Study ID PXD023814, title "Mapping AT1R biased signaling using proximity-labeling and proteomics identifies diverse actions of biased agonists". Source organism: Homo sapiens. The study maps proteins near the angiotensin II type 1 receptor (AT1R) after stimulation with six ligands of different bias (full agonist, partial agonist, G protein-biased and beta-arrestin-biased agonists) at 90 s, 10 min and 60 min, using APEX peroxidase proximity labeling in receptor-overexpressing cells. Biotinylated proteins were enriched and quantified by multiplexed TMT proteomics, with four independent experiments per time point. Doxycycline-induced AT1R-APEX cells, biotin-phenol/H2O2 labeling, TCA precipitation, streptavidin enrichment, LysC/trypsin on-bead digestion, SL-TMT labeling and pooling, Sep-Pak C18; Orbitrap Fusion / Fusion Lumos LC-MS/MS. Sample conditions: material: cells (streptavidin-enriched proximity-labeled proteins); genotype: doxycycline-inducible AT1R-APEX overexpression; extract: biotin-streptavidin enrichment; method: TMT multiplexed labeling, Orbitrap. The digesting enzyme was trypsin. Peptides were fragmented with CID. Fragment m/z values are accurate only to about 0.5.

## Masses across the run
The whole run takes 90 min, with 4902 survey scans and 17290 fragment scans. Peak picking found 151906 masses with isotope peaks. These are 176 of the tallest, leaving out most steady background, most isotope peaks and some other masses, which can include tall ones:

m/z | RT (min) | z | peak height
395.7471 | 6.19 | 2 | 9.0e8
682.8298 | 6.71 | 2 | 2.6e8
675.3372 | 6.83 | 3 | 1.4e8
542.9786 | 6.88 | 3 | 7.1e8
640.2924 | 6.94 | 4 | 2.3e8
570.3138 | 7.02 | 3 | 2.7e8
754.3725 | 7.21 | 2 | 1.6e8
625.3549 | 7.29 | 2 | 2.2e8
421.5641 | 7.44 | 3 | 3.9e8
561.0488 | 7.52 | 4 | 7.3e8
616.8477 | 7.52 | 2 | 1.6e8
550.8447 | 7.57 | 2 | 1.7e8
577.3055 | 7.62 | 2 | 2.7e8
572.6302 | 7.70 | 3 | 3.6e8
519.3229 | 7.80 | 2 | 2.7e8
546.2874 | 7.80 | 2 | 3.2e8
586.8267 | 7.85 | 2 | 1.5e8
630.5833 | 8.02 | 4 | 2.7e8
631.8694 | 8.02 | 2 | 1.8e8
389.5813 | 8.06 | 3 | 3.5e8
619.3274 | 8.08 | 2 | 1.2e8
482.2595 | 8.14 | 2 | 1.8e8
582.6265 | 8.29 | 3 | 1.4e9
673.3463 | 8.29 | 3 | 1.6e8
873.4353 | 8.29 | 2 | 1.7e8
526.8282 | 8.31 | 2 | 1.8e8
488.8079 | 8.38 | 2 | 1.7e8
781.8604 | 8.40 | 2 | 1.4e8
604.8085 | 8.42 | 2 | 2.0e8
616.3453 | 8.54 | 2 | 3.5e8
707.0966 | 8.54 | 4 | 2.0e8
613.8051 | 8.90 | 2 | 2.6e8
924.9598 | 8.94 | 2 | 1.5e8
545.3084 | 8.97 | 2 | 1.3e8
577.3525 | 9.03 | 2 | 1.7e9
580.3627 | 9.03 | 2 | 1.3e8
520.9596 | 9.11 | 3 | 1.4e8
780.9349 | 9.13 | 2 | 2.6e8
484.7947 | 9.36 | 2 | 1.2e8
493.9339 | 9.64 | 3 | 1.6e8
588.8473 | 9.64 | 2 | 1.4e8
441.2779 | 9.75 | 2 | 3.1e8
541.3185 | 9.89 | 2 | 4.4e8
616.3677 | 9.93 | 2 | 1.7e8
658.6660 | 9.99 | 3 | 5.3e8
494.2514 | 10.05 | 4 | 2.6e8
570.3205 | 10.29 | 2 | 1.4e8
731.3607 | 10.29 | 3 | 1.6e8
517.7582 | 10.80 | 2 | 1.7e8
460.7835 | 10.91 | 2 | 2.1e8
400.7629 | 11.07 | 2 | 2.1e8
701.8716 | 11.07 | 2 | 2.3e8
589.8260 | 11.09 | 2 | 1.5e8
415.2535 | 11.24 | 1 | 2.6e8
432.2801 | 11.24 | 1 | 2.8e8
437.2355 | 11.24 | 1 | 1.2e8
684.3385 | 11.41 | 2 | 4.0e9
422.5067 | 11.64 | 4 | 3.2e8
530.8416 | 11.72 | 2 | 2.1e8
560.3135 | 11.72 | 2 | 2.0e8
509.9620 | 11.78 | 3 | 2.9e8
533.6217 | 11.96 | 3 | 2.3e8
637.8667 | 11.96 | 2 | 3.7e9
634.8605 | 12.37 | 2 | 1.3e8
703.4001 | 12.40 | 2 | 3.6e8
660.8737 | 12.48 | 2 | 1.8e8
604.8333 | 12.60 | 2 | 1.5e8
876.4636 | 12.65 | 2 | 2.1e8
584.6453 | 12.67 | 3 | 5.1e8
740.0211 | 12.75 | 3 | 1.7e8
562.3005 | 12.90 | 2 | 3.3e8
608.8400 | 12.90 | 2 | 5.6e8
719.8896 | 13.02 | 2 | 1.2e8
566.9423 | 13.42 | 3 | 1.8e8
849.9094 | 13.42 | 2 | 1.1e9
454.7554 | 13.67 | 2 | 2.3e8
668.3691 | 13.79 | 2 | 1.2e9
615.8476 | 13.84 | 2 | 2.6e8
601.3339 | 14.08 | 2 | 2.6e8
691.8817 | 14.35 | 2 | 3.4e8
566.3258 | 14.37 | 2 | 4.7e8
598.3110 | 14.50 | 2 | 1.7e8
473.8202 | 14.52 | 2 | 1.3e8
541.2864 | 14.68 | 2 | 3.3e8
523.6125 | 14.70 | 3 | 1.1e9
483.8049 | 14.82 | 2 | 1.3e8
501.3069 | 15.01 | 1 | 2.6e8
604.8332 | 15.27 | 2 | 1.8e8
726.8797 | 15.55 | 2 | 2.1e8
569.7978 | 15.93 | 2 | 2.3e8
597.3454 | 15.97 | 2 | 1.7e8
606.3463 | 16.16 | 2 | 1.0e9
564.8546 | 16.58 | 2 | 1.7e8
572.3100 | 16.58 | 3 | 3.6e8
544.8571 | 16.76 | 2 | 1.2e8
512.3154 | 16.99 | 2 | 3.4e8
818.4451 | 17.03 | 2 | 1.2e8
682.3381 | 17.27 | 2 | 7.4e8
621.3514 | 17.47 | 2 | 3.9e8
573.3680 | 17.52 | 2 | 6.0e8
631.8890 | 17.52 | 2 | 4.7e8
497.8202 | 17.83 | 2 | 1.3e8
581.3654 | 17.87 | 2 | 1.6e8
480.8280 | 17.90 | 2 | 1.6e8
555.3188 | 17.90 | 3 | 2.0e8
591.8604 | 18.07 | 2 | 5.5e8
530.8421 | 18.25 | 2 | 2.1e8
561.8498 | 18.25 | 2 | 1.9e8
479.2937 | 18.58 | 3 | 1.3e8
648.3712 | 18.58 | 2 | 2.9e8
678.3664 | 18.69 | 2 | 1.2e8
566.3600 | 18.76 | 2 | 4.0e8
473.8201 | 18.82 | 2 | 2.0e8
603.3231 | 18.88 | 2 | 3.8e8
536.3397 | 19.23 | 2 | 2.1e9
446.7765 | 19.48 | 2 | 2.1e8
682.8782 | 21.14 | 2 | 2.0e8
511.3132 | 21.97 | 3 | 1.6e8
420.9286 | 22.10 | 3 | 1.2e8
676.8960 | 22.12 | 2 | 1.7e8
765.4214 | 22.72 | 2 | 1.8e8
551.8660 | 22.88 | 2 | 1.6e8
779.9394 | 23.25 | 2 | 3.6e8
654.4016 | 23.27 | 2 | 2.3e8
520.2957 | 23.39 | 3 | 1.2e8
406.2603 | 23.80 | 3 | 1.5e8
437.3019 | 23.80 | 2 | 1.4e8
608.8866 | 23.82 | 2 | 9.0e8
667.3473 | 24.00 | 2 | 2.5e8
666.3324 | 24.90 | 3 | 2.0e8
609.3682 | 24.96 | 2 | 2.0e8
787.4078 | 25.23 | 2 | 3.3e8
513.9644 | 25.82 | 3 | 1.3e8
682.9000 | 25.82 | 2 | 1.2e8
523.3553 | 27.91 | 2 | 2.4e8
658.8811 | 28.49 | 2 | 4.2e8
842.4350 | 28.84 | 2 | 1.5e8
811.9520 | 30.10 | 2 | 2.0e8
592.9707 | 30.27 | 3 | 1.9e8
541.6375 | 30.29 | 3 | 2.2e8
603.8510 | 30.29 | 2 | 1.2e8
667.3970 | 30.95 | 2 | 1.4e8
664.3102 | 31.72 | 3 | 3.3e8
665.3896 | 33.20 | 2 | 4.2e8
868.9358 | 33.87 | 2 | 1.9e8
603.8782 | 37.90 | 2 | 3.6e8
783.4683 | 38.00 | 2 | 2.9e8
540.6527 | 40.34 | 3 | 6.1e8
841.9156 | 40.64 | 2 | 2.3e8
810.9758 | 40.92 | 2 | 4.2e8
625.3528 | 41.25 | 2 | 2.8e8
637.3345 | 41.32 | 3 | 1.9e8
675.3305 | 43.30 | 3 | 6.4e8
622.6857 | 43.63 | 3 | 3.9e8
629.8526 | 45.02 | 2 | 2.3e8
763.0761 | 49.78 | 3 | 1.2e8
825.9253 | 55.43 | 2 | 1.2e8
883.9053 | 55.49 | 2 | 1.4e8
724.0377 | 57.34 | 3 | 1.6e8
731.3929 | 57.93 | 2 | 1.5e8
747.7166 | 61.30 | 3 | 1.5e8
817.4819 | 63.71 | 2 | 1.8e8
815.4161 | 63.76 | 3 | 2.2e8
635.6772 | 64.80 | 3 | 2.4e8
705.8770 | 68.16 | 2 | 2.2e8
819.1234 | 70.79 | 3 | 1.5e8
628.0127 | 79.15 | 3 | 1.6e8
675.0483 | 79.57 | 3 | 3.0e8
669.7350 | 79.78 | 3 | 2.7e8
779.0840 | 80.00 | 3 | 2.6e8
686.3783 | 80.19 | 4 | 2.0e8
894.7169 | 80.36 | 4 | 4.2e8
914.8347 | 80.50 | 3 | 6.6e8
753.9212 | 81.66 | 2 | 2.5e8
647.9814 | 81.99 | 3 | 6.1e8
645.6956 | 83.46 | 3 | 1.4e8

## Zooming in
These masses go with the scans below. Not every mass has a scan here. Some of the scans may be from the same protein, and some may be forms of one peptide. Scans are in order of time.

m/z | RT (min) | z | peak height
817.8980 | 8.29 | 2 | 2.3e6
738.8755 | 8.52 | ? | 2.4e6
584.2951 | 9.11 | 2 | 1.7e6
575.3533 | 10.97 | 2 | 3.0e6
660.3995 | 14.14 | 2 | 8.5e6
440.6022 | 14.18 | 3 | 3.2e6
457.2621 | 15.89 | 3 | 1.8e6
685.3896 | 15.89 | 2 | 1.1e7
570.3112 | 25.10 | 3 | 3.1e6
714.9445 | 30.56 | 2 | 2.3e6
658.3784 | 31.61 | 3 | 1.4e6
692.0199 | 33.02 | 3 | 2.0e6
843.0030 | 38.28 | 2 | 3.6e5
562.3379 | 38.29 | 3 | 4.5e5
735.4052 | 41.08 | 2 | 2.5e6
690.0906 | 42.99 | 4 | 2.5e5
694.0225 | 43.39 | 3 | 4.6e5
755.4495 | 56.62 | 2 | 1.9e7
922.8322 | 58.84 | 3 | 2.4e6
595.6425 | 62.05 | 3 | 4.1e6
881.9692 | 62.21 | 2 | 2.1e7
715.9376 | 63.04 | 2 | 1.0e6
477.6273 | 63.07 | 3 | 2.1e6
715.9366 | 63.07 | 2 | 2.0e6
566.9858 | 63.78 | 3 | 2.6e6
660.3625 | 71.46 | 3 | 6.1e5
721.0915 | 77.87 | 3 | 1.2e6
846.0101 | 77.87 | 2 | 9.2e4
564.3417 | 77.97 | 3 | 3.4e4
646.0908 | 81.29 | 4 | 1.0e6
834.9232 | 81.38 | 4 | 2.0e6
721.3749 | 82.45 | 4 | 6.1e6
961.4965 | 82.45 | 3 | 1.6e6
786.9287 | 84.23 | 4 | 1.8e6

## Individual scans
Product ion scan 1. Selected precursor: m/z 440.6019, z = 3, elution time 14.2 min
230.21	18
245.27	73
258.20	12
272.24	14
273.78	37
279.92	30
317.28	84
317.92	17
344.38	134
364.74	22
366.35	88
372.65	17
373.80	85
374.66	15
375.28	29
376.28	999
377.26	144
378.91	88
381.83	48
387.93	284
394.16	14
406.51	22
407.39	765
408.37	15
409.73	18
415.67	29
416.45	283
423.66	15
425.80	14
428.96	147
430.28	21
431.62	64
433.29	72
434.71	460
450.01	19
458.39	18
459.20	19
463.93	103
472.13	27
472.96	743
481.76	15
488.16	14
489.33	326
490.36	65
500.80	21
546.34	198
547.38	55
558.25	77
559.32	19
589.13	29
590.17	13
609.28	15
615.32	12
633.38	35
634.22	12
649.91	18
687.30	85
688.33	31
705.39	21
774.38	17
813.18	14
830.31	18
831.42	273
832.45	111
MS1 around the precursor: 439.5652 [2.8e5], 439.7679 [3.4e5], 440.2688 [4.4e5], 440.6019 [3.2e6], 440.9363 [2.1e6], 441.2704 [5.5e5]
Match: [TMT6plex]-SLQESGLK[TMT6plex] (0.99)
Fragment assignments: [(376.28, "y1"), (407.39, "b6-18^2"), (472.96, "b7^2"), (434.71, "precursor-18^3"), (489.33, "y2"), (387.93, "b5^2"), (416.45, "b6^2"), (831.42, "b6"), (546.34, "y3"), (377.26, "y1 13C"), (344.38, "b4^2"), (832.45, "b6 13C"), (463.93, "b7-18^2"), (378.91, "b5-18^2"), (687.30, "b4"), (317.28, "y4^2 or b1"), (558.25, "b3"), (245.27, "y2^2"), (490.36, "y2 13C"), (547.38, "y3 13C"), (381.83, "y5^2"), (273.78, "y3^2"), (633.38, "y4"), (688.33, "b4 13C"), (430.28, "b2"), (559.32, "b3 13C"), (634.22, "y4 13C")]

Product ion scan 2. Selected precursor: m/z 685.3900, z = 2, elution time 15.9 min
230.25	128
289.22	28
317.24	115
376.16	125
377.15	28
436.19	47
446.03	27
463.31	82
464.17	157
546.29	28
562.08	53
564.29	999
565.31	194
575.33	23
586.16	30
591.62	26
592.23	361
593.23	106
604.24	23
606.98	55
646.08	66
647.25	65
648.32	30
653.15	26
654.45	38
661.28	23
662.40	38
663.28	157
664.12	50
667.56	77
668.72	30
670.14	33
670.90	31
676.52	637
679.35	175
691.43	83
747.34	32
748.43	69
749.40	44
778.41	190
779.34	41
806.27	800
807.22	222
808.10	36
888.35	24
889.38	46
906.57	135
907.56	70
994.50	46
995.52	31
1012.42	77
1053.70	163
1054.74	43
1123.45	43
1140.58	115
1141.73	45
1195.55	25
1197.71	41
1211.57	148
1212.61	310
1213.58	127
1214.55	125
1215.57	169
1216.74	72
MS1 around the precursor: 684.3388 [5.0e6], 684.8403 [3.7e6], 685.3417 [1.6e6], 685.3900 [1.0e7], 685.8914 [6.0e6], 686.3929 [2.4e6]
Match: [TMT6plex]-SFQVDTSK[TMT6plex] (0.99)
Fragment assignments: [(564.29, "y3 or a3"), (806.27, "b5"), (676.52, "precursor-18^2"), (592.23, "b3"), (807.22, "b5 13C"), (778.41, "y5"), (679.35, "y4"), (1053.70, "y7"), (464.17, "b2"), (663.28, "a4"), (906.57, "y6"), (376.16, "y1"), (317.24, "b1"), (593.23, "b3 13C"), (691.43, "b4"), (463.31, "y2"), (436.19, "a2"), (994.50, "b7"), (1054.74, "y7 13C"), (779.34, "y5 13C"), (662.40, "y4-17"), (995.52, "b7 13C"), (377.15, "y1 13C"), (546.29, "y3-18"), (289.22, "a1"), (888.35, "y6-18"), (575.33, "b3-17"), (661.28, "y4-18")]

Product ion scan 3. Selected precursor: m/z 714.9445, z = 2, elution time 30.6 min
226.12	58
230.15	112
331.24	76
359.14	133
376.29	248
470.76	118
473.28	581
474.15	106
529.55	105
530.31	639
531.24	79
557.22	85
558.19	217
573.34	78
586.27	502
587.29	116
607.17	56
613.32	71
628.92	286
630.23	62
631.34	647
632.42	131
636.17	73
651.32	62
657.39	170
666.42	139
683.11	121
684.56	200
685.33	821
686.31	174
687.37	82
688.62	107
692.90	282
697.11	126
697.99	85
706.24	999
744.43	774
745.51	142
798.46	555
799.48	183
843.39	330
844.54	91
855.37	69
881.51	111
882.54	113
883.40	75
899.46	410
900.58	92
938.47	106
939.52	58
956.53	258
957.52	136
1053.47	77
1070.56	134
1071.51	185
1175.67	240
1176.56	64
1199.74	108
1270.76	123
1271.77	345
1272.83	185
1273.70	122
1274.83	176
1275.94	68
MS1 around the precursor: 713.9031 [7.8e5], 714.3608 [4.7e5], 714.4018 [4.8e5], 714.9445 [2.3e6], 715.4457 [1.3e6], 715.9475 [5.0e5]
Match: [TMT6plex]-ENLVLTGPK[TMT6plex] (0.99)
Fragment assignments: [(706.24, "precursor-18^2"), (685.33, "b4"), (744.43, "y5"), (631.34, "y4"), (530.31, "y3"), (473.28, "y2"), (798.46, "b5"), (586.27, "b3"), (899.46, "b6"), (843.39, "y6"), (956.53, "b7 or y7"), (376.29, "y1"), (558.19, "a3"), (799.48, "b5 13C"), (686.31, "b4 13C"), (657.39, "a4"), (745.51, "y5 13C"), (1070.56, "y8"), (359.14, "b1"), (632.42, "y4 13C"), (587.29, "b3 13C"), (882.54, "b6-17"), (881.51, "b6-18"), (938.47, "b7-18"), (474.15, "y2 13C"), (900.58, "b6 13C"), (844.54, "y6 13C"), (531.24, "y3 13C"), (331.24, "a1"), (883.40, "b6-17 13C"), (613.32, "y4-18")]

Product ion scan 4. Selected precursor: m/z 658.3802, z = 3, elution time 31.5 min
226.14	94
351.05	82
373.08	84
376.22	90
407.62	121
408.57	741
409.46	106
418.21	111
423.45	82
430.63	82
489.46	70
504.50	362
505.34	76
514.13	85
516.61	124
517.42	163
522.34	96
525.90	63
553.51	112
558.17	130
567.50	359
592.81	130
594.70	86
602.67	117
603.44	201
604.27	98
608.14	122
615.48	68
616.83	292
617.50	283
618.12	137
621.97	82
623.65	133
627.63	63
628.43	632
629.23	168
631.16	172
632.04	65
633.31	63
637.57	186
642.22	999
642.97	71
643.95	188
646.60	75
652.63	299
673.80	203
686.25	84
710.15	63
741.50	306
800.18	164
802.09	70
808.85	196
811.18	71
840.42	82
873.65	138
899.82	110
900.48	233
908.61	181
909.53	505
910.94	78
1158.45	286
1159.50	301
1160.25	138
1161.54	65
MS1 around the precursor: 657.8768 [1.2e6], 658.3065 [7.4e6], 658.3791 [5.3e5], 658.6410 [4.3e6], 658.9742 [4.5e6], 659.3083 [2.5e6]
Match: [TMT6plex]-K[TMT6plex]IDGC[Carbamidomethyl]TVIPLNER (0.99)
Fragment assignments: [(408.57, "b3^2"), (628.43, "y5"), (567.50, "b6^2"), (741.50, "y6"), (652.63, "precursor-18^3"), (616.83, "b7^2"), (1158.45, "y10"), (900.48, "b12^2"), (673.80, "b8^2"), (637.57, "y11^2"), (608.14, "b7-18^2"), (418.21, "y3"), (840.42, "y7"), (351.05, "b2^2")]

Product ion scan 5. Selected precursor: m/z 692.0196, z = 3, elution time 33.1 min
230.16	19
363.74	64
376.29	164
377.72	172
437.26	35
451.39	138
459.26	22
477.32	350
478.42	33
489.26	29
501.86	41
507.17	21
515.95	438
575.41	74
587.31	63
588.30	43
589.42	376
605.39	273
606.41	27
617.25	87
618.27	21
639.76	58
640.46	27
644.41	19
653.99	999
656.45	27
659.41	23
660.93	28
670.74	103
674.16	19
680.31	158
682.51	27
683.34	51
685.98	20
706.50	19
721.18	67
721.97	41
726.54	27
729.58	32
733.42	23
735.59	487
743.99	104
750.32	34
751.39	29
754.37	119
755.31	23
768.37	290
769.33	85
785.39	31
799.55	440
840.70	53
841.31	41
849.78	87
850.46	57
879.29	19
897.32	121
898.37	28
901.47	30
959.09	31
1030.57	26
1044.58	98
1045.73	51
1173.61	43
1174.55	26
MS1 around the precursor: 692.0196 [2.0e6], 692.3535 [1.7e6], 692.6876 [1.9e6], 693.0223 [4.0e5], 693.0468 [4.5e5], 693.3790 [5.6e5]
Match: [TMT6plex]-MQQHFEFEYQTK[TMT6plex] (0.99)
Fragment assignments: [(653.99, "b8^2"), (735.59, "b9^2"), (799.55, "b10^2"), (515.95, "b6^2"), (589.42, "b7^2 or a3"), (477.32, "y2"), (768.37, "y4"), (605.39, "y3"), (377.72, "b4^2"), (376.29, "y1"), (451.39, "b5^2"), (897.32, "y5"), (754.37, "b4"), (1044.58, "y6"), (617.25, "b3"), (849.78, "b11^2"), (769.33, "y4 13C"), (1045.73, "y6 13C"), (1173.61, "y7"), (478.42, "y2 13C"), (729.58, "y9^2"), (901.47, "b5"), (489.26, "b2"), (898.37, "y5 13C"), (660.93, "y8^2"), (606.41, "y3 13C"), (1030.57, "b6"), (1174.55, "y7 13C"), (755.31, "b4 13C"), (459.26, "y2-18"), (618.27, "b3 13C")]

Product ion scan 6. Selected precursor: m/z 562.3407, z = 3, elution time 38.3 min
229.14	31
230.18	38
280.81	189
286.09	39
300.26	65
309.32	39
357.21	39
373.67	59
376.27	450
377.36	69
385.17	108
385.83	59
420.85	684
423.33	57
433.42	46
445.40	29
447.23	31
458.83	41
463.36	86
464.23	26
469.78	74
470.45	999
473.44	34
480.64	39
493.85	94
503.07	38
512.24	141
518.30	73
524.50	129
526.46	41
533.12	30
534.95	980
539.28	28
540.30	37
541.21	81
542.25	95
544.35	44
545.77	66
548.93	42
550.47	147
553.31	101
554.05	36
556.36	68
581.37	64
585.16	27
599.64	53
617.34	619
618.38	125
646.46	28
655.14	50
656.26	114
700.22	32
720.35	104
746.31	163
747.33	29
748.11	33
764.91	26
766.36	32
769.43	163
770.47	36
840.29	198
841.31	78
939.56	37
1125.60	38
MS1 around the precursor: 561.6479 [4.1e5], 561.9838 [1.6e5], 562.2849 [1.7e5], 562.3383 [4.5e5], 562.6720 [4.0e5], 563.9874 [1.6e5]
Match: [TMT6plex]-GAGGLAIAVEGPSK[TMT6plex] (0.90)
Fragment assignments: [(470.45, "b9^2"), (534.95, "b10^2"), (420.85, "b8^2"), (617.34, "y4"), (376.27, "y1"), (840.29, "b8"), (280.81, "y3^2"), (769.43, "b7"), (746.31, "y5"), (618.38, "y4 13C"), (656.26, "b6"), (385.17, "b7^2"), (463.36, "y2"), (841.31, "b8 13C"), (377.36, "y1 13C"), (458.83, "y7^2"), (1125.60, "b11"), (939.56, "b9"), (770.47, "b7 13C"), (747.33, "y5 13C"), (464.23, "y2 13C")]

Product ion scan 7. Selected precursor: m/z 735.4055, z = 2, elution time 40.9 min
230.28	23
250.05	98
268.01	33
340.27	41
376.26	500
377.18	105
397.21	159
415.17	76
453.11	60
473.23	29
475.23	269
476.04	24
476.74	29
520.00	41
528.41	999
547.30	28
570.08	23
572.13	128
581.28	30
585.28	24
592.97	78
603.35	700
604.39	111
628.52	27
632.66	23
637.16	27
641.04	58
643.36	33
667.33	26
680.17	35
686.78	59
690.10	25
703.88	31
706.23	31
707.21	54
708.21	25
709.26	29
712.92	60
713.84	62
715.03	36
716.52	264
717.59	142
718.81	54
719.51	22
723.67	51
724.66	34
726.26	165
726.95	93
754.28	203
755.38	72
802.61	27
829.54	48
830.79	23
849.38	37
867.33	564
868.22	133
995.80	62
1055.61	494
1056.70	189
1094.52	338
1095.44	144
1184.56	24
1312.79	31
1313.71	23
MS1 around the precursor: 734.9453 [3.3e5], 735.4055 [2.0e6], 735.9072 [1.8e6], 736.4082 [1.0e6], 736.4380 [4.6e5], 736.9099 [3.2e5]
Match: no peptide assigned

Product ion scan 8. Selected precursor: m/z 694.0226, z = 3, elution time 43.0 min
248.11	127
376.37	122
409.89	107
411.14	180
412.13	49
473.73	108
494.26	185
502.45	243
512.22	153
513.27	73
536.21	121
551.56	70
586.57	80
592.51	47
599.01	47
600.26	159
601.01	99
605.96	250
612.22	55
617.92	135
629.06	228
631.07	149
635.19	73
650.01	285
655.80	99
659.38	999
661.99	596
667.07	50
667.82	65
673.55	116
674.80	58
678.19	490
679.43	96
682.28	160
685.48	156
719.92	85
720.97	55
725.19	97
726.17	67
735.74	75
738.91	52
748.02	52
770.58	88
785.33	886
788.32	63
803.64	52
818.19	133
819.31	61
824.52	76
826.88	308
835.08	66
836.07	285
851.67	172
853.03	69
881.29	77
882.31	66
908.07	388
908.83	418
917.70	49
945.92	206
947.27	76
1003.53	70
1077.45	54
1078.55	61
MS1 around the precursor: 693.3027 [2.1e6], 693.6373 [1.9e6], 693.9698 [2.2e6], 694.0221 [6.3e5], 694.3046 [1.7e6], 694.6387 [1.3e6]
Match: [TMT6plex]-YTPVQQGPVGVNVTYGGD (0.90)
Fragment assignments: [(785.33, "b13^2"), (678.19, "b11^2"), (908.07, "b15-18^2"), (502.45, "b7^2"), (629.06, "b10^2"), (945.92, "b16^2"), (494.26, "b2"), (411.14, "y4"), (600.26, "b9^2"), (512.22, "y5"), (248.11, "y3"), (473.73, "b6^2"), (409.89, "b5^2"), (725.19, "y7"), (881.29, "y9"), (824.52, "y8"), (1003.53, "b7"), (1077.45, "y11"), (412.13, "y4 13C")]

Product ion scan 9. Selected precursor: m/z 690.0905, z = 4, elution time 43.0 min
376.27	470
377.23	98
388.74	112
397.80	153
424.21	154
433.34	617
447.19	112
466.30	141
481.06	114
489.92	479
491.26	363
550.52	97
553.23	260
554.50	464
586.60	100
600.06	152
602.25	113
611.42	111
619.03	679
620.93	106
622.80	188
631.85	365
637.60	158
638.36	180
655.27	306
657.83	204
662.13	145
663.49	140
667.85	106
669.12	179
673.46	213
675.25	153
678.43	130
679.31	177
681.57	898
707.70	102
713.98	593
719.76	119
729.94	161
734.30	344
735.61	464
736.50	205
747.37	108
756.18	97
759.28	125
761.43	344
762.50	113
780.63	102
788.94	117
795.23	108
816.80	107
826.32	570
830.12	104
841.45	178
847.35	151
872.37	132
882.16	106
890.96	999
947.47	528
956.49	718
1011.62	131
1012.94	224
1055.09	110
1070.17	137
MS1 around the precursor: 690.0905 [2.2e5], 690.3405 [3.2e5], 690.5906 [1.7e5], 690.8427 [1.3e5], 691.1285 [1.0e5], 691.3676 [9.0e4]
Match: [TMT6plex]-VHSPSGALEEC[Carbamidomethyl]YVTEIDQDK[TMT6plex] with a sodium ion in place of a proton (+21.982 Da) (unlocalised) (0.90)
Fragment assignments: [(619.03, "b10^2"), (433.34, "b7^2"), (826.32, "y11^2"), (489.92, "b8^2"), (376.27, "y1"), (554.50, "b9^2"), (491.26, "y2"), (761.43, "y10^2"), (734.30, "y4"), (553.23, "b3"), (1012.94, "b16^2"), (424.21, "y5^2 or b7-18^2"), (397.80, "b6^2"), (847.35, "y5 or b7-18"), (466.30, "b2"), (1070.17, "b17^2"), (602.25, "y3-17"), (830.12, "b13^2"), (377.23, "y1 13C")]

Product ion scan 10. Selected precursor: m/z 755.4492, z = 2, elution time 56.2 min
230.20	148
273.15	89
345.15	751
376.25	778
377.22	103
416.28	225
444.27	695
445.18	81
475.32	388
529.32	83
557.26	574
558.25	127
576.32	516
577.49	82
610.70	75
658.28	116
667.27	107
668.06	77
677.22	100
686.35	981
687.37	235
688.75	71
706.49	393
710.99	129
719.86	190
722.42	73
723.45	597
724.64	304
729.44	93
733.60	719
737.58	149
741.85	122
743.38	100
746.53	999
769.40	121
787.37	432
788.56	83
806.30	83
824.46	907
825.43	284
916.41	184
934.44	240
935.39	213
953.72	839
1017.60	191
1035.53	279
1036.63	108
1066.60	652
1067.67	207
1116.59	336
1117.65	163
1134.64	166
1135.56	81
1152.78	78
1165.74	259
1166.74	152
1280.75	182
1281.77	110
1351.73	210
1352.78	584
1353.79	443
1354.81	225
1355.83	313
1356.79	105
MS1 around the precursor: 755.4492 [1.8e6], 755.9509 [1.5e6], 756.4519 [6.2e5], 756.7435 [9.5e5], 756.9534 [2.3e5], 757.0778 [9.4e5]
Match: [TMT6plex]-DVLETFTVK[TMT6plex] (0.99)
Fragment assignments: [(746.53, "precursor-18^2"), (686.35, "b4"), (824.46, "y5"), (376.25, "y1"), (345.15, "b1"), (444.27, "b2"), (1066.60, "y7"), (723.45, "y4"), (557.26, "b3"), (576.32, "y3"), (787.37, "b5"), (475.32, "y2"), (1116.59, "b8-18"), (724.64, "y4 13C"), (825.43, "y5 13C"), (1035.53, "b7"), (1165.74, "y8"), (934.44, "b6"), (687.37, "b4 13C"), (416.28, "a2"), (1067.67, "y7 13C"), (1017.60, "b7-18"), (916.41, "b6-18"), (1134.64, "b8"), (1117.65, "b8-18 13C"), (1166.74, "y8 13C"), (558.25, "b3 13C"), (769.40, "b5-18"), (1036.63, "b7 13C"), (377.22, "y1 13C"), (788.56, "b5 13C"), (529.32, "a3"), (577.49, "y3 13C"), (445.18, "b2 13C"), (1135.56, "b8 13C")]

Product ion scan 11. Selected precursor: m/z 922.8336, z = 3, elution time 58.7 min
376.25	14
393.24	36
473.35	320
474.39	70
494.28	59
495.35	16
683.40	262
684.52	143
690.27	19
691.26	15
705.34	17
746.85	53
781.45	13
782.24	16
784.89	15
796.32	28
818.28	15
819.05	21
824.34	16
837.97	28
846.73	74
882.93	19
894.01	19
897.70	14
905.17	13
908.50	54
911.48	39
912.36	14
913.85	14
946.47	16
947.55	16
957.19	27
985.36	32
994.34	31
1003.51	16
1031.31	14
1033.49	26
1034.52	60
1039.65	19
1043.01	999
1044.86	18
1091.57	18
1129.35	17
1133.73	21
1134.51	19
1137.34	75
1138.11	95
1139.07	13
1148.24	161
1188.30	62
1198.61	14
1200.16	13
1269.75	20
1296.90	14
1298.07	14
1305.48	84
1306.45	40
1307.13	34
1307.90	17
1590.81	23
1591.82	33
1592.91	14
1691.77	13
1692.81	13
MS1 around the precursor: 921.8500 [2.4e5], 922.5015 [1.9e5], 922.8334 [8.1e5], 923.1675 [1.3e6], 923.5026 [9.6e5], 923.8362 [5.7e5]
Match: unknown

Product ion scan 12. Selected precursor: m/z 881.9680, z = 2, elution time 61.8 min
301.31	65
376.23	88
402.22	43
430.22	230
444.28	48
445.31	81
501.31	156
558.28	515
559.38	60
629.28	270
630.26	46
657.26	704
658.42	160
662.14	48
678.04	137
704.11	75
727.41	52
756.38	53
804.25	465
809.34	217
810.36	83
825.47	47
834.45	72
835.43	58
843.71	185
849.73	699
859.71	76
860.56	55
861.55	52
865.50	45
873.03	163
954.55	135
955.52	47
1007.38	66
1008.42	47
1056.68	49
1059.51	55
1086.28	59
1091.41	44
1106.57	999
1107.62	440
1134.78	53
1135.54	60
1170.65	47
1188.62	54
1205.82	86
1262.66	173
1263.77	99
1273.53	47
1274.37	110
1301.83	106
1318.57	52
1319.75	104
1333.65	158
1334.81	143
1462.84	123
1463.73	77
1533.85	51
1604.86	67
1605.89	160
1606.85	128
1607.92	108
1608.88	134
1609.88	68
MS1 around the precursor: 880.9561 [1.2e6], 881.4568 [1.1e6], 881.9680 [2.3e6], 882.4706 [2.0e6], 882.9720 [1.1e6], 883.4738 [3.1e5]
Match: [TMT6plex]-AEAGVPAEFSIWTR (0.99)
Fragment assignments: [(1106.57, "y9"), (657.26, "b5"), (558.28, "b4"), (1107.62, "y9 13C"), (430.22, "b2"), (809.34, "y6"), (1262.66, "y11"), (873.03, "precursor-18^2"), (658.42, "b5 13C"), (1333.65, "y12"), (501.31, "b3"), (1334.81, "y12 13C"), (954.55, "b8"), (1462.84, "y13"), (1301.83, "b11"), (1263.77, "y11 13C"), (1205.82, "y10"), (810.36, "y6 13C"), (445.31, "y3-17"), (1463.73, "y13 13C"), (301.31, "b1"), (559.38, "b4 13C"), (444.28, "y3-18"), (825.47, "b7"), (1170.65, "b10-18"), (955.52, "b8 13C"), (402.22, "a2")]

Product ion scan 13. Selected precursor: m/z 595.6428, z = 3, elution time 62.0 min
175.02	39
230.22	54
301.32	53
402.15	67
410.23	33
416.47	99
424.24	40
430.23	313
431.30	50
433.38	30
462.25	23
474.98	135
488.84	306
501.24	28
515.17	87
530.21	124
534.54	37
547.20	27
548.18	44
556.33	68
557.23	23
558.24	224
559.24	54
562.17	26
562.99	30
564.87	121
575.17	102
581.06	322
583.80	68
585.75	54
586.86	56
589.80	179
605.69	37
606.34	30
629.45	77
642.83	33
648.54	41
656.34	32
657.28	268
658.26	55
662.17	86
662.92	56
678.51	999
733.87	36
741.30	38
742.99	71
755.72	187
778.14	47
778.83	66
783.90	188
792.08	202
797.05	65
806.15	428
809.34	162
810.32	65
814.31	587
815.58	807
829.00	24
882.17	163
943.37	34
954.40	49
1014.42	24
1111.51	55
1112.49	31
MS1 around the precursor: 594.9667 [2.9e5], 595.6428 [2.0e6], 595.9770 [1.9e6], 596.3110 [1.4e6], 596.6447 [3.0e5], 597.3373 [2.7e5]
Relative to scan 12, this peptide measures about 21.99 Da heavier. Recurring here: that scan's b2, b3, b4, b5 and y6.
Match: [TMT6plex]-AEAGVPAEFSIWTR and a sodium ion in place of a proton (+21.982 Da), position not fixed by the fragments (0.90)
Fragment assignments: [(678.51, "y12^2"), (806.15, "b13^2"), (430.23, "b2"), (488.84, "b8^2"), (657.28, "b5"), (558.24, "b4"), (755.72, "b12^2"), (589.80, "precursor-18^3"), (809.34, "y6"), (530.21, "a4"), (564.87, "y9^2"), (575.17, "y4"), (662.17, "b11^2 or y5"), (742.99, "y13^2"), (402.15, "a2"), (810.32, "y6 13C"), (658.26, "b5 13C"), (559.24, "b4 13C"), (431.30, "b2 13C"), (175.02, "y1"), (943.37, "y7-17"), (642.83, "y11^2"), (501.24, "b3"), (562.17, "b9^2"), (1014.42, "y8-17"), (462.25, "y3")]

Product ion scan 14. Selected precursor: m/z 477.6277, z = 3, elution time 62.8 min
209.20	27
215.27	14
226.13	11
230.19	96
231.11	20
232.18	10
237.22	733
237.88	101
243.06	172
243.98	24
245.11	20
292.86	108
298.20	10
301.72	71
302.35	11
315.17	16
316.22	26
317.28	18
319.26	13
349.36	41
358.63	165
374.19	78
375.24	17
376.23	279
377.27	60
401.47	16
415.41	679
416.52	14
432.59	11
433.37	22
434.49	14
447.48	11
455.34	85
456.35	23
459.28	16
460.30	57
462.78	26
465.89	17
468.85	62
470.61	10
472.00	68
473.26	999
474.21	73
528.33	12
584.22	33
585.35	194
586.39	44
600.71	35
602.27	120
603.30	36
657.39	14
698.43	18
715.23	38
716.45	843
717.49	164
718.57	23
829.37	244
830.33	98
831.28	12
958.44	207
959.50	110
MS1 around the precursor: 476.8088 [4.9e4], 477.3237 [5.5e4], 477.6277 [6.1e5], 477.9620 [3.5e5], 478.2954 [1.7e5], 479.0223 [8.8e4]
Match: [TMT6plex]-LEIMLEPK[TMT6plex] (0.90); else [TMT6plex]-DEQINLLK[TMT6plex] (0.10)
Different peptides fit this precursor.
Fragment assignments, taking the likeliest candidate: [(473.26, "y2"), (716.45, "b4"), (237.22, "y2^2"), (415.41, "b5^2"), (376.23, "y1"), (829.37, "b5 or y5-17"), (958.44, "b6"), (585.35, "b3"), (358.63, "b4^2 or y4^2"), (717.49, "b4 13C"), (602.27, "y3"), (455.34, "y2-18"), (474.21, "y2 13C"), (301.72, "y3^2"), (377.27, "y1 13C"), (586.39, "b3 13C"), (603.30, "y3 13C"), (584.22, "y3-18"), (456.35, "y2-18 13C")]

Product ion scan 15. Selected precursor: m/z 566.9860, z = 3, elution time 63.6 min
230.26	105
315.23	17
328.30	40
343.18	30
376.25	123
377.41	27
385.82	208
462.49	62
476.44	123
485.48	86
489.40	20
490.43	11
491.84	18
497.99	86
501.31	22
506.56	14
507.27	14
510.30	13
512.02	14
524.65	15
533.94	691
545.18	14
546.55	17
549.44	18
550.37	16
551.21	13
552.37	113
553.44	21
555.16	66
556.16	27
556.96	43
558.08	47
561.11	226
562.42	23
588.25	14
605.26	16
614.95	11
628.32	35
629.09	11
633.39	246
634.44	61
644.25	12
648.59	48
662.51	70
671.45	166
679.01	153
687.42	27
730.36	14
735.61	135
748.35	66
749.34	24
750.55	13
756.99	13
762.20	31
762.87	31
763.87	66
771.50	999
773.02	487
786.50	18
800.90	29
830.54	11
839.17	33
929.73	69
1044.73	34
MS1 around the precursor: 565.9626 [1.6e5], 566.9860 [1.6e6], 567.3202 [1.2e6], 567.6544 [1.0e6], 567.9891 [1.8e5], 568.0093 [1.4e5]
Match: [TMT6plex]-LTGSVLEDAWK[TMT6plex] with a sodium ion in place of a proton (+21.982 Da); the site is not settled (0.90)
Fragment assignments: [(533.94, "b8^2"), (633.39, "y3"), (561.11, "precursor-18^3"), (385.82, "y4^2"), (679.01, "y10^2"), (376.25, "y1"), (497.99, "y6-18^2"), (662.51, "b10^2"), (929.73, "b7"), (634.44, "y3 13C"), (628.32, "y9^2"), (343.18, "b1"), (377.41, "y1 13C"), (687.42, "b5"), (562.42, "y2"), (501.31, "b3")]

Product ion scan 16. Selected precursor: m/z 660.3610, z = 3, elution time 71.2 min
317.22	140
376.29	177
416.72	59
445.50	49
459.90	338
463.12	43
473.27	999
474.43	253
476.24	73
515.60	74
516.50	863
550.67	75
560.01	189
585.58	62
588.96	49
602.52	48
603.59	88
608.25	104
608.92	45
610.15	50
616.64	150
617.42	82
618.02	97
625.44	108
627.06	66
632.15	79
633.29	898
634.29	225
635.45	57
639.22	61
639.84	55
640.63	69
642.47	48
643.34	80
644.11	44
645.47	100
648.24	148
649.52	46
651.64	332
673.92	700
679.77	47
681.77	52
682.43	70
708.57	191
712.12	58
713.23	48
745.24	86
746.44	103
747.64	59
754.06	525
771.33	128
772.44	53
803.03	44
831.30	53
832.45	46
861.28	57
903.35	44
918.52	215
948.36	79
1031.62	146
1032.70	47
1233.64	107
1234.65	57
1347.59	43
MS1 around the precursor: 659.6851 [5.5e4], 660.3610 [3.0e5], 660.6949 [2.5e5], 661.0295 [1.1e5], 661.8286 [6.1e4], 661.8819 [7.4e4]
Match: [TMT6plex]-AGGVEQFISDIC[Carbamidomethyl]PK[TMT6plex] (0.99)
Fragment assignments: [(473.27, "y2"), (633.29, "y3"), (516.50, "b8^2"), (673.92, "b11^2"), (754.06, "b12^2"), (459.90, "b7^2"), (474.43, "y2 13C"), (634.29, "y3 13C"), (918.52, "b7"), (560.01, "b9^2"), (376.29, "y1"), (1031.62, "b8"), (317.22, "y3^2"), (771.33, "b6"), (625.44, "b5-18"), (1233.64, "b10"), (608.25, "b10-18^2"), (746.44, "y4"), (643.34, "b5"), (948.36, "y6"), (747.64, "y4 13C"), (1234.65, "b10 13C"), (772.44, "b6 13C"), (1032.70, "b8 13C")]

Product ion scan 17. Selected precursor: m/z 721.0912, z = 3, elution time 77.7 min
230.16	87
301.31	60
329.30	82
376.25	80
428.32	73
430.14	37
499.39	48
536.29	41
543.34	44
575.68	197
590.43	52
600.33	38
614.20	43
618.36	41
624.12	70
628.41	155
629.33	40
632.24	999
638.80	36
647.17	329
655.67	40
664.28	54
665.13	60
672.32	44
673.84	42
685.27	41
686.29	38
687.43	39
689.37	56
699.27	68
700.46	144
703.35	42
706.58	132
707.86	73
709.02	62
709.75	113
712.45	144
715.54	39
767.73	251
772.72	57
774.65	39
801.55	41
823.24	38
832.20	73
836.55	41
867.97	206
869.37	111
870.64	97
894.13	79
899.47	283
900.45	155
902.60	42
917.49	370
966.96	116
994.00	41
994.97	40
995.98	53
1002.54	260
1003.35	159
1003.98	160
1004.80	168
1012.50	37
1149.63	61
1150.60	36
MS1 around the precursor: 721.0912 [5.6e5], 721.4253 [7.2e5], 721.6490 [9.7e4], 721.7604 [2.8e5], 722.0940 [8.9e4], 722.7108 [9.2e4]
Match: none found

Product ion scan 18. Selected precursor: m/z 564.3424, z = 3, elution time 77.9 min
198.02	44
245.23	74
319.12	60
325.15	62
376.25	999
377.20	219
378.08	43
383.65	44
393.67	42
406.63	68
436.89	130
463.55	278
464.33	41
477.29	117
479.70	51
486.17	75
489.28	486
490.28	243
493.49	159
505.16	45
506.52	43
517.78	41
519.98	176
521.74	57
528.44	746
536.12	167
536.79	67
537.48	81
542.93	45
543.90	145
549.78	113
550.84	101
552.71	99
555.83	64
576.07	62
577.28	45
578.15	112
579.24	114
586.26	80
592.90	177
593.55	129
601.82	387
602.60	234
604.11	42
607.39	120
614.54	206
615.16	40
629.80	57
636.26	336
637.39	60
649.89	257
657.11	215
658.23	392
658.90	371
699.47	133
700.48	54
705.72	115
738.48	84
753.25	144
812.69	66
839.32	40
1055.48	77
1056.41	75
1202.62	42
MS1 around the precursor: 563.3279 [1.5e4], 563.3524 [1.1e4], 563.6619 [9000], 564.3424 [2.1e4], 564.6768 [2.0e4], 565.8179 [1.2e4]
Match: [TMT6plex]-EVLQLNEFLK[TMT6plex] (0.99)
Fragment assignments: [(376.25, "y1"), (528.44, "b7^2"), (489.28, "y2"), (658.23, "b9^2"), (601.82, "b8^2"), (636.26, "y3"), (463.55, "b6^2"), (377.20, "y1 13C"), (592.90, "b8-18^2"), (699.47, "b4"), (1055.48, "b7"), (245.23, "y2^2"), (406.63, "b5^2"), (637.39, "y3 13C"), (700.48, "b4 13C"), (1202.62, "b8")]

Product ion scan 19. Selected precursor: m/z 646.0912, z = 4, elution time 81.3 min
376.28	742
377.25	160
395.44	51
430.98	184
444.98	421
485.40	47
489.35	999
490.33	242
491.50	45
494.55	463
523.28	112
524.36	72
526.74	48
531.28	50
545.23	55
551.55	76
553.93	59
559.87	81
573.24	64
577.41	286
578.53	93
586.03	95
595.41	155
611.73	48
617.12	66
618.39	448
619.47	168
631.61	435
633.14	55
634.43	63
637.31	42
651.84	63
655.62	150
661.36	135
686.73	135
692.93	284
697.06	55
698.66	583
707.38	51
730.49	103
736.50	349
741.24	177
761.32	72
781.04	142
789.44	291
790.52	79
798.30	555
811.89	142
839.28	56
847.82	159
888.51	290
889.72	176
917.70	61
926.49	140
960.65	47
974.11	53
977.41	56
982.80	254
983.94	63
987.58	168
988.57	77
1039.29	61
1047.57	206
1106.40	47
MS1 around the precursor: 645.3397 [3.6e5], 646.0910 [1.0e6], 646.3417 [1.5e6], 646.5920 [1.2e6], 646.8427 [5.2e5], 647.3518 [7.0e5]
Match: [TMT6plex]-SLFPDVVNC[Carbamidomethyl]MQTDNLELK[TMT6plex] (0.99)
Fragment assignments: [(489.35, "y2"), (376.28, "y1"), (798.30, "y11^2"), (618.39, "y3"), (631.61, "b9^2"), (444.98, "b6^2"), (789.44, "b5"), (888.51, "b6"), (577.41, "b3"), (982.80, "b15^2"), (490.33, "y2 13C"), (741.24, "y10^2"), (987.58, "b7"), (619.47, "y3 13C"), (377.25, "y1 13C"), (847.82, "y12^2"), (595.41, "y8^2"), (811.89, "b12^2"), (578.53, "b3 13C"), (790.52, "b5 13C"), (988.57, "b7 13C"), (531.28, "y7^2"), (960.65, "y6")]

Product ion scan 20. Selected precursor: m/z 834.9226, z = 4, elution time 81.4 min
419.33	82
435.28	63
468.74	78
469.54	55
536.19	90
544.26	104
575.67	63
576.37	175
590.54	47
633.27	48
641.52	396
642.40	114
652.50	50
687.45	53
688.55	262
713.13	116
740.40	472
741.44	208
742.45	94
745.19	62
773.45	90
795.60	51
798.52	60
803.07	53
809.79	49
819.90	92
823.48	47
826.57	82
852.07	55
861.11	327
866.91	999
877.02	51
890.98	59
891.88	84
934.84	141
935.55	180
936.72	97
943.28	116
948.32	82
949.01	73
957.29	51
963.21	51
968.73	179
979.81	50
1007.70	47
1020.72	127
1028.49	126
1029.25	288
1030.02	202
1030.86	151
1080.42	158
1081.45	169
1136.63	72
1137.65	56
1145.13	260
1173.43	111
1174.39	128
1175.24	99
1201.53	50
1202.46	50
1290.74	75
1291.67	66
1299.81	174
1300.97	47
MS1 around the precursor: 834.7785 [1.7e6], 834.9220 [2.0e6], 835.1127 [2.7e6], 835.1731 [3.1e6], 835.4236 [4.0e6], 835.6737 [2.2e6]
Match: [TMT6plex]-NSLPVPVLETYNTC[Carbamidomethyl]DTPPPLNNLTPYR and a sodium ion in place of a proton (+21.982 Da), position not fixed by the fragments (0.40); else something else (0.60)
Fragment assignments: [(740.40, "b5"), (641.52, "b4 or y11^2"), (741.44, "b5 13C"), (1080.42, "y18^2"), (1174.39, "b19^2"), (1028.49, "b16^2"), (544.26, "b3"), (536.19, "y4"), (419.33, "b6^2"), (948.32, "y16^2"), (435.28, "y3"), (890.98, "y15^2")]

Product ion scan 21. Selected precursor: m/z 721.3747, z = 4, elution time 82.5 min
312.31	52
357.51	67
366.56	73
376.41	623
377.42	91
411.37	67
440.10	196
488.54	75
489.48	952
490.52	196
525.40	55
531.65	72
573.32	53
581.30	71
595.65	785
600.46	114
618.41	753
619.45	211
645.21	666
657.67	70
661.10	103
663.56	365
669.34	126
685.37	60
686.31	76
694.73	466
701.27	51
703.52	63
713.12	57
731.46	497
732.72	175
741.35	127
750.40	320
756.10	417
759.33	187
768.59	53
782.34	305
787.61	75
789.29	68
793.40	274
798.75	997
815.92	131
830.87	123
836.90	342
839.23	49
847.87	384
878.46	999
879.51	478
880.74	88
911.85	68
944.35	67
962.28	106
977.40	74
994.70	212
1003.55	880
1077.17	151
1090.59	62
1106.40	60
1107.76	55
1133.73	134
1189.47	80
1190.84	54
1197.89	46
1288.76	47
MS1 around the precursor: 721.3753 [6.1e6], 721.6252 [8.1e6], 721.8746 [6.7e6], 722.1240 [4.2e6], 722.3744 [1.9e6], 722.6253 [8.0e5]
Relative to scan 19, the neutral mass is about 301.13 Da heavier. Recurring here: that scan's y1, y2 and y10^2. Moved by the same mass, divided by the ion's charge: that scan's b3 to 878.46 (b6 here), b5 to 1090.59 (b8 here), b7 to 1288.76 (b10 here), b9^2 to 782.34 (b12^2 here), b12^2 to 962.28 (b15^2 here).
Match: [TMT6plex]-DVSSLFPDVVNC[Carbamidomethyl]MQTDNLELK[TMT6plex] (0.99)
Fragment assignments: [(878.46, "b6"), (489.48, "y2"), (595.65, "y8^2 or b9^2"), (618.41, "y3 or b4"), (645.21, "b10^2"), (376.41, "y1"), (731.46, "y4 or b5"), (879.51, "b6 13C"), (847.87, "y12^2 or b13^2"), (782.34, "b12^2"), (440.10, "b6^2"), (490.52, "y2 13C"), (741.35, "y10^2"), (600.46, "y3-18 or b4-18"), (962.28, "b15^2"), (661.10, "y9^2"), (377.42, "y1 13C"), (1189.47, "b9 or y8"), (1090.59, "b8"), (1288.76, "b10"), (1197.89, "b19^2")]

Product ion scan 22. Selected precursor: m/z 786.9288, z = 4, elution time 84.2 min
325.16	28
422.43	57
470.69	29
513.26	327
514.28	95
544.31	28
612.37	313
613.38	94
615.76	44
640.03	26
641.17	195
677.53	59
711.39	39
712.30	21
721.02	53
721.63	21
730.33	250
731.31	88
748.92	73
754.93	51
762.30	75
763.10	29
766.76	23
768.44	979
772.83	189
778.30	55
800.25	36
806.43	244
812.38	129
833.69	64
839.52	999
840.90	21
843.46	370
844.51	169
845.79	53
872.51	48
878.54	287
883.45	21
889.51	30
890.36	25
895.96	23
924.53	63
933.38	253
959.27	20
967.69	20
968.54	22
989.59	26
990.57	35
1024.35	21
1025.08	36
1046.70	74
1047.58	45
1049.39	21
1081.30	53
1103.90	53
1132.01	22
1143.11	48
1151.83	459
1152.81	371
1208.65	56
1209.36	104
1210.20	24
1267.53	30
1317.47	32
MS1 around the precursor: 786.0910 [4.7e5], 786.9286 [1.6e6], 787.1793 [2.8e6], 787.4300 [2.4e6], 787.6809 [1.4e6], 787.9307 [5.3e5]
Match: [TMT6plex]-VGSAADIPINISETDLSLLTATVVPPSGR with a sodium ion in place of a proton (+21.982 Da); the site is not settled (0.40); else something else (0.60)
Fragment assignments: [(1151.83, "y22^2"), (843.46, "b7"), (513.26, "y5"), (612.37, "y6"), (933.38, "y18^2"), (730.33, "b6"), (844.51, "b7 13C"), (812.38, "y8"), (514.28, "y5 13C"), (613.38, "y6 13C"), (731.31, "b6 13C"), (1046.70, "y20^2"), (711.39, "y7"), (889.51, "y17^2"), (544.31, "b4"), (989.59, "y19^2"), (883.45, "y9")]

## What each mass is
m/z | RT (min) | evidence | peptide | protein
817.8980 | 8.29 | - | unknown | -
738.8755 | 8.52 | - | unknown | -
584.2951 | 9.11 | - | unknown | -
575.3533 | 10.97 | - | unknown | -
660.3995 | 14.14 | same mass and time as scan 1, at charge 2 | [TMT6plex]-SLQESGLK[TMT6plex] | FLNA (or a close relative)
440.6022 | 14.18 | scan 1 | [TMT6plex]-SLQESGLK[TMT6plex] | FLNA (or a close relative)
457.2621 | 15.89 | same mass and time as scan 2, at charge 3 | [TMT6plex]-SFQVDTSK[TMT6plex] | FLNA
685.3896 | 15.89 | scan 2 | [TMT6plex]-SFQVDTSK[TMT6plex] | FLNA
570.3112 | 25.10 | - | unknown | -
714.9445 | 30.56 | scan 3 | [TMT6plex]-ENLVLTGPK[TMT6plex] | YTHDC2
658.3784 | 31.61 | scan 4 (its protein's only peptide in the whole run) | [TMT6plex]-K[TMT6plex]IDGC[Carbamidomethyl]TVIPLNER | FAM111B (rests on one peptide)
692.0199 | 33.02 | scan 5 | [TMT6plex]-MQQHFEFEYQTK[TMT6plex] | ASNS
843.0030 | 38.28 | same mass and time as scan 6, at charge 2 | [TMT6plex]-GAGGLAIAVEGPSK[TMT6plex] | FLNA
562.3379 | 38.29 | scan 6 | [TMT6plex]-GAGGLAIAVEGPSK[TMT6plex] | FLNA
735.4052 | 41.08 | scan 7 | unknown | -
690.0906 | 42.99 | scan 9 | [TMT6plex]-VHSPSGALEEC[Carbamidomethyl]YVTEIDQDK[TMT6plex], carrying a sodium ion in place of a proton (+21.982 Da) at an undetermined site | FLNA
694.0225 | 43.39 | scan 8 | [TMT6plex]-YTPVQQGPVGVNVTYGGD | FLNA
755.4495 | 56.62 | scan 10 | [TMT6plex]-DVLETFTVK[TMT6plex] | CD9
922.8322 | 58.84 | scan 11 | unknown | -
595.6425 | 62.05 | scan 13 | [TMT6plex]-AEAGVPAEFSIWTR, carrying a sodium ion in place of a proton (+21.982 Da) at an undetermined site | FLNA
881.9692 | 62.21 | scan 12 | [TMT6plex]-AEAGVPAEFSIWTR | FLNA
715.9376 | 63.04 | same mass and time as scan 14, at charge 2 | [TMT6plex]-LEIMLEPK[TMT6plex] | SLC6A15
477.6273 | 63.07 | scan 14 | [TMT6plex]-LEIMLEPK[TMT6plex] | SLC6A15
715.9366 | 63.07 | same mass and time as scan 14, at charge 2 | [TMT6plex]-LEIMLEPK[TMT6plex] | SLC6A15
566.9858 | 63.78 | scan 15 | [TMT6plex]-LTGSVLEDAWK[TMT6plex], carrying a sodium ion in place of a proton (+21.982 Da) at an undetermined site | PAIP1
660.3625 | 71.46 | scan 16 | [TMT6plex]-AGGVEQFISDIC[Carbamidomethyl]PK[TMT6plex] | CD9
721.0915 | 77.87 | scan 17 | unknown | -
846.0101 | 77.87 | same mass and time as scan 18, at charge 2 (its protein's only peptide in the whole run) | [TMT6plex]-EVLQLNEFLK[TMT6plex] | CEP85L (rests on one peptide)
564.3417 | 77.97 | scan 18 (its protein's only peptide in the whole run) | [TMT6plex]-EVLQLNEFLK[TMT6plex] | CEP85L (rests on one peptide)
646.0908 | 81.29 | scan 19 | [TMT6plex]-SLFPDVVNC[Carbamidomethyl]MQTDNLELK[TMT6plex] | AP2B1
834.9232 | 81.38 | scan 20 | [TMT6plex]-NSLPVPVLETYNTC[Carbamidomethyl]DTPPPLNNLTPYR plus a sodium ion in place of a proton (+21.982 Da), site not determined (only a guess) | WASF2, if the peptide is right
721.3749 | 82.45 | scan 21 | [TMT6plex]-DVSSLFPDVVNC[Carbamidomethyl]MQTDNLELK[TMT6plex] | AP2B1
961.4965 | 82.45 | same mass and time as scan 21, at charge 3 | [TMT6plex]-DVSSLFPDVVNC[Carbamidomethyl]MQTDNLELK[TMT6plex] | AP2B1
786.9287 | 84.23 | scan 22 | [TMT6plex]-VGSAADIPINISETDLSLLTATVVPPSGR, carrying a sodium ion in place of a proton (+21.982 Da) at an undetermined site (only a guess) | FLNA, if the peptide is right

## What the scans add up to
- Scans 1, 2, 6, 8, 9, 12 and 13: 6 peptides of Filamin-A (FLNA, P21333). These scans cover residues 937-954, 1470-1477, 2251-2264, 2267-2280, 2339-2346 and 2368-2387 of its 2647 residues. 1 of the peptides could also come from a close relative. Scan 22 may belong here too.
- Scans 10 and 16: 2 peptides of CD9 antigen (CD9, P21926). These scans cover residues 156-169 and 171-179 of its 228 residues.
- Scans 19 and 21: 2 peptides of AP-2 complex subunit beta (AP2B1, P63010). These scans cover residues 46-66 of its 937 residues.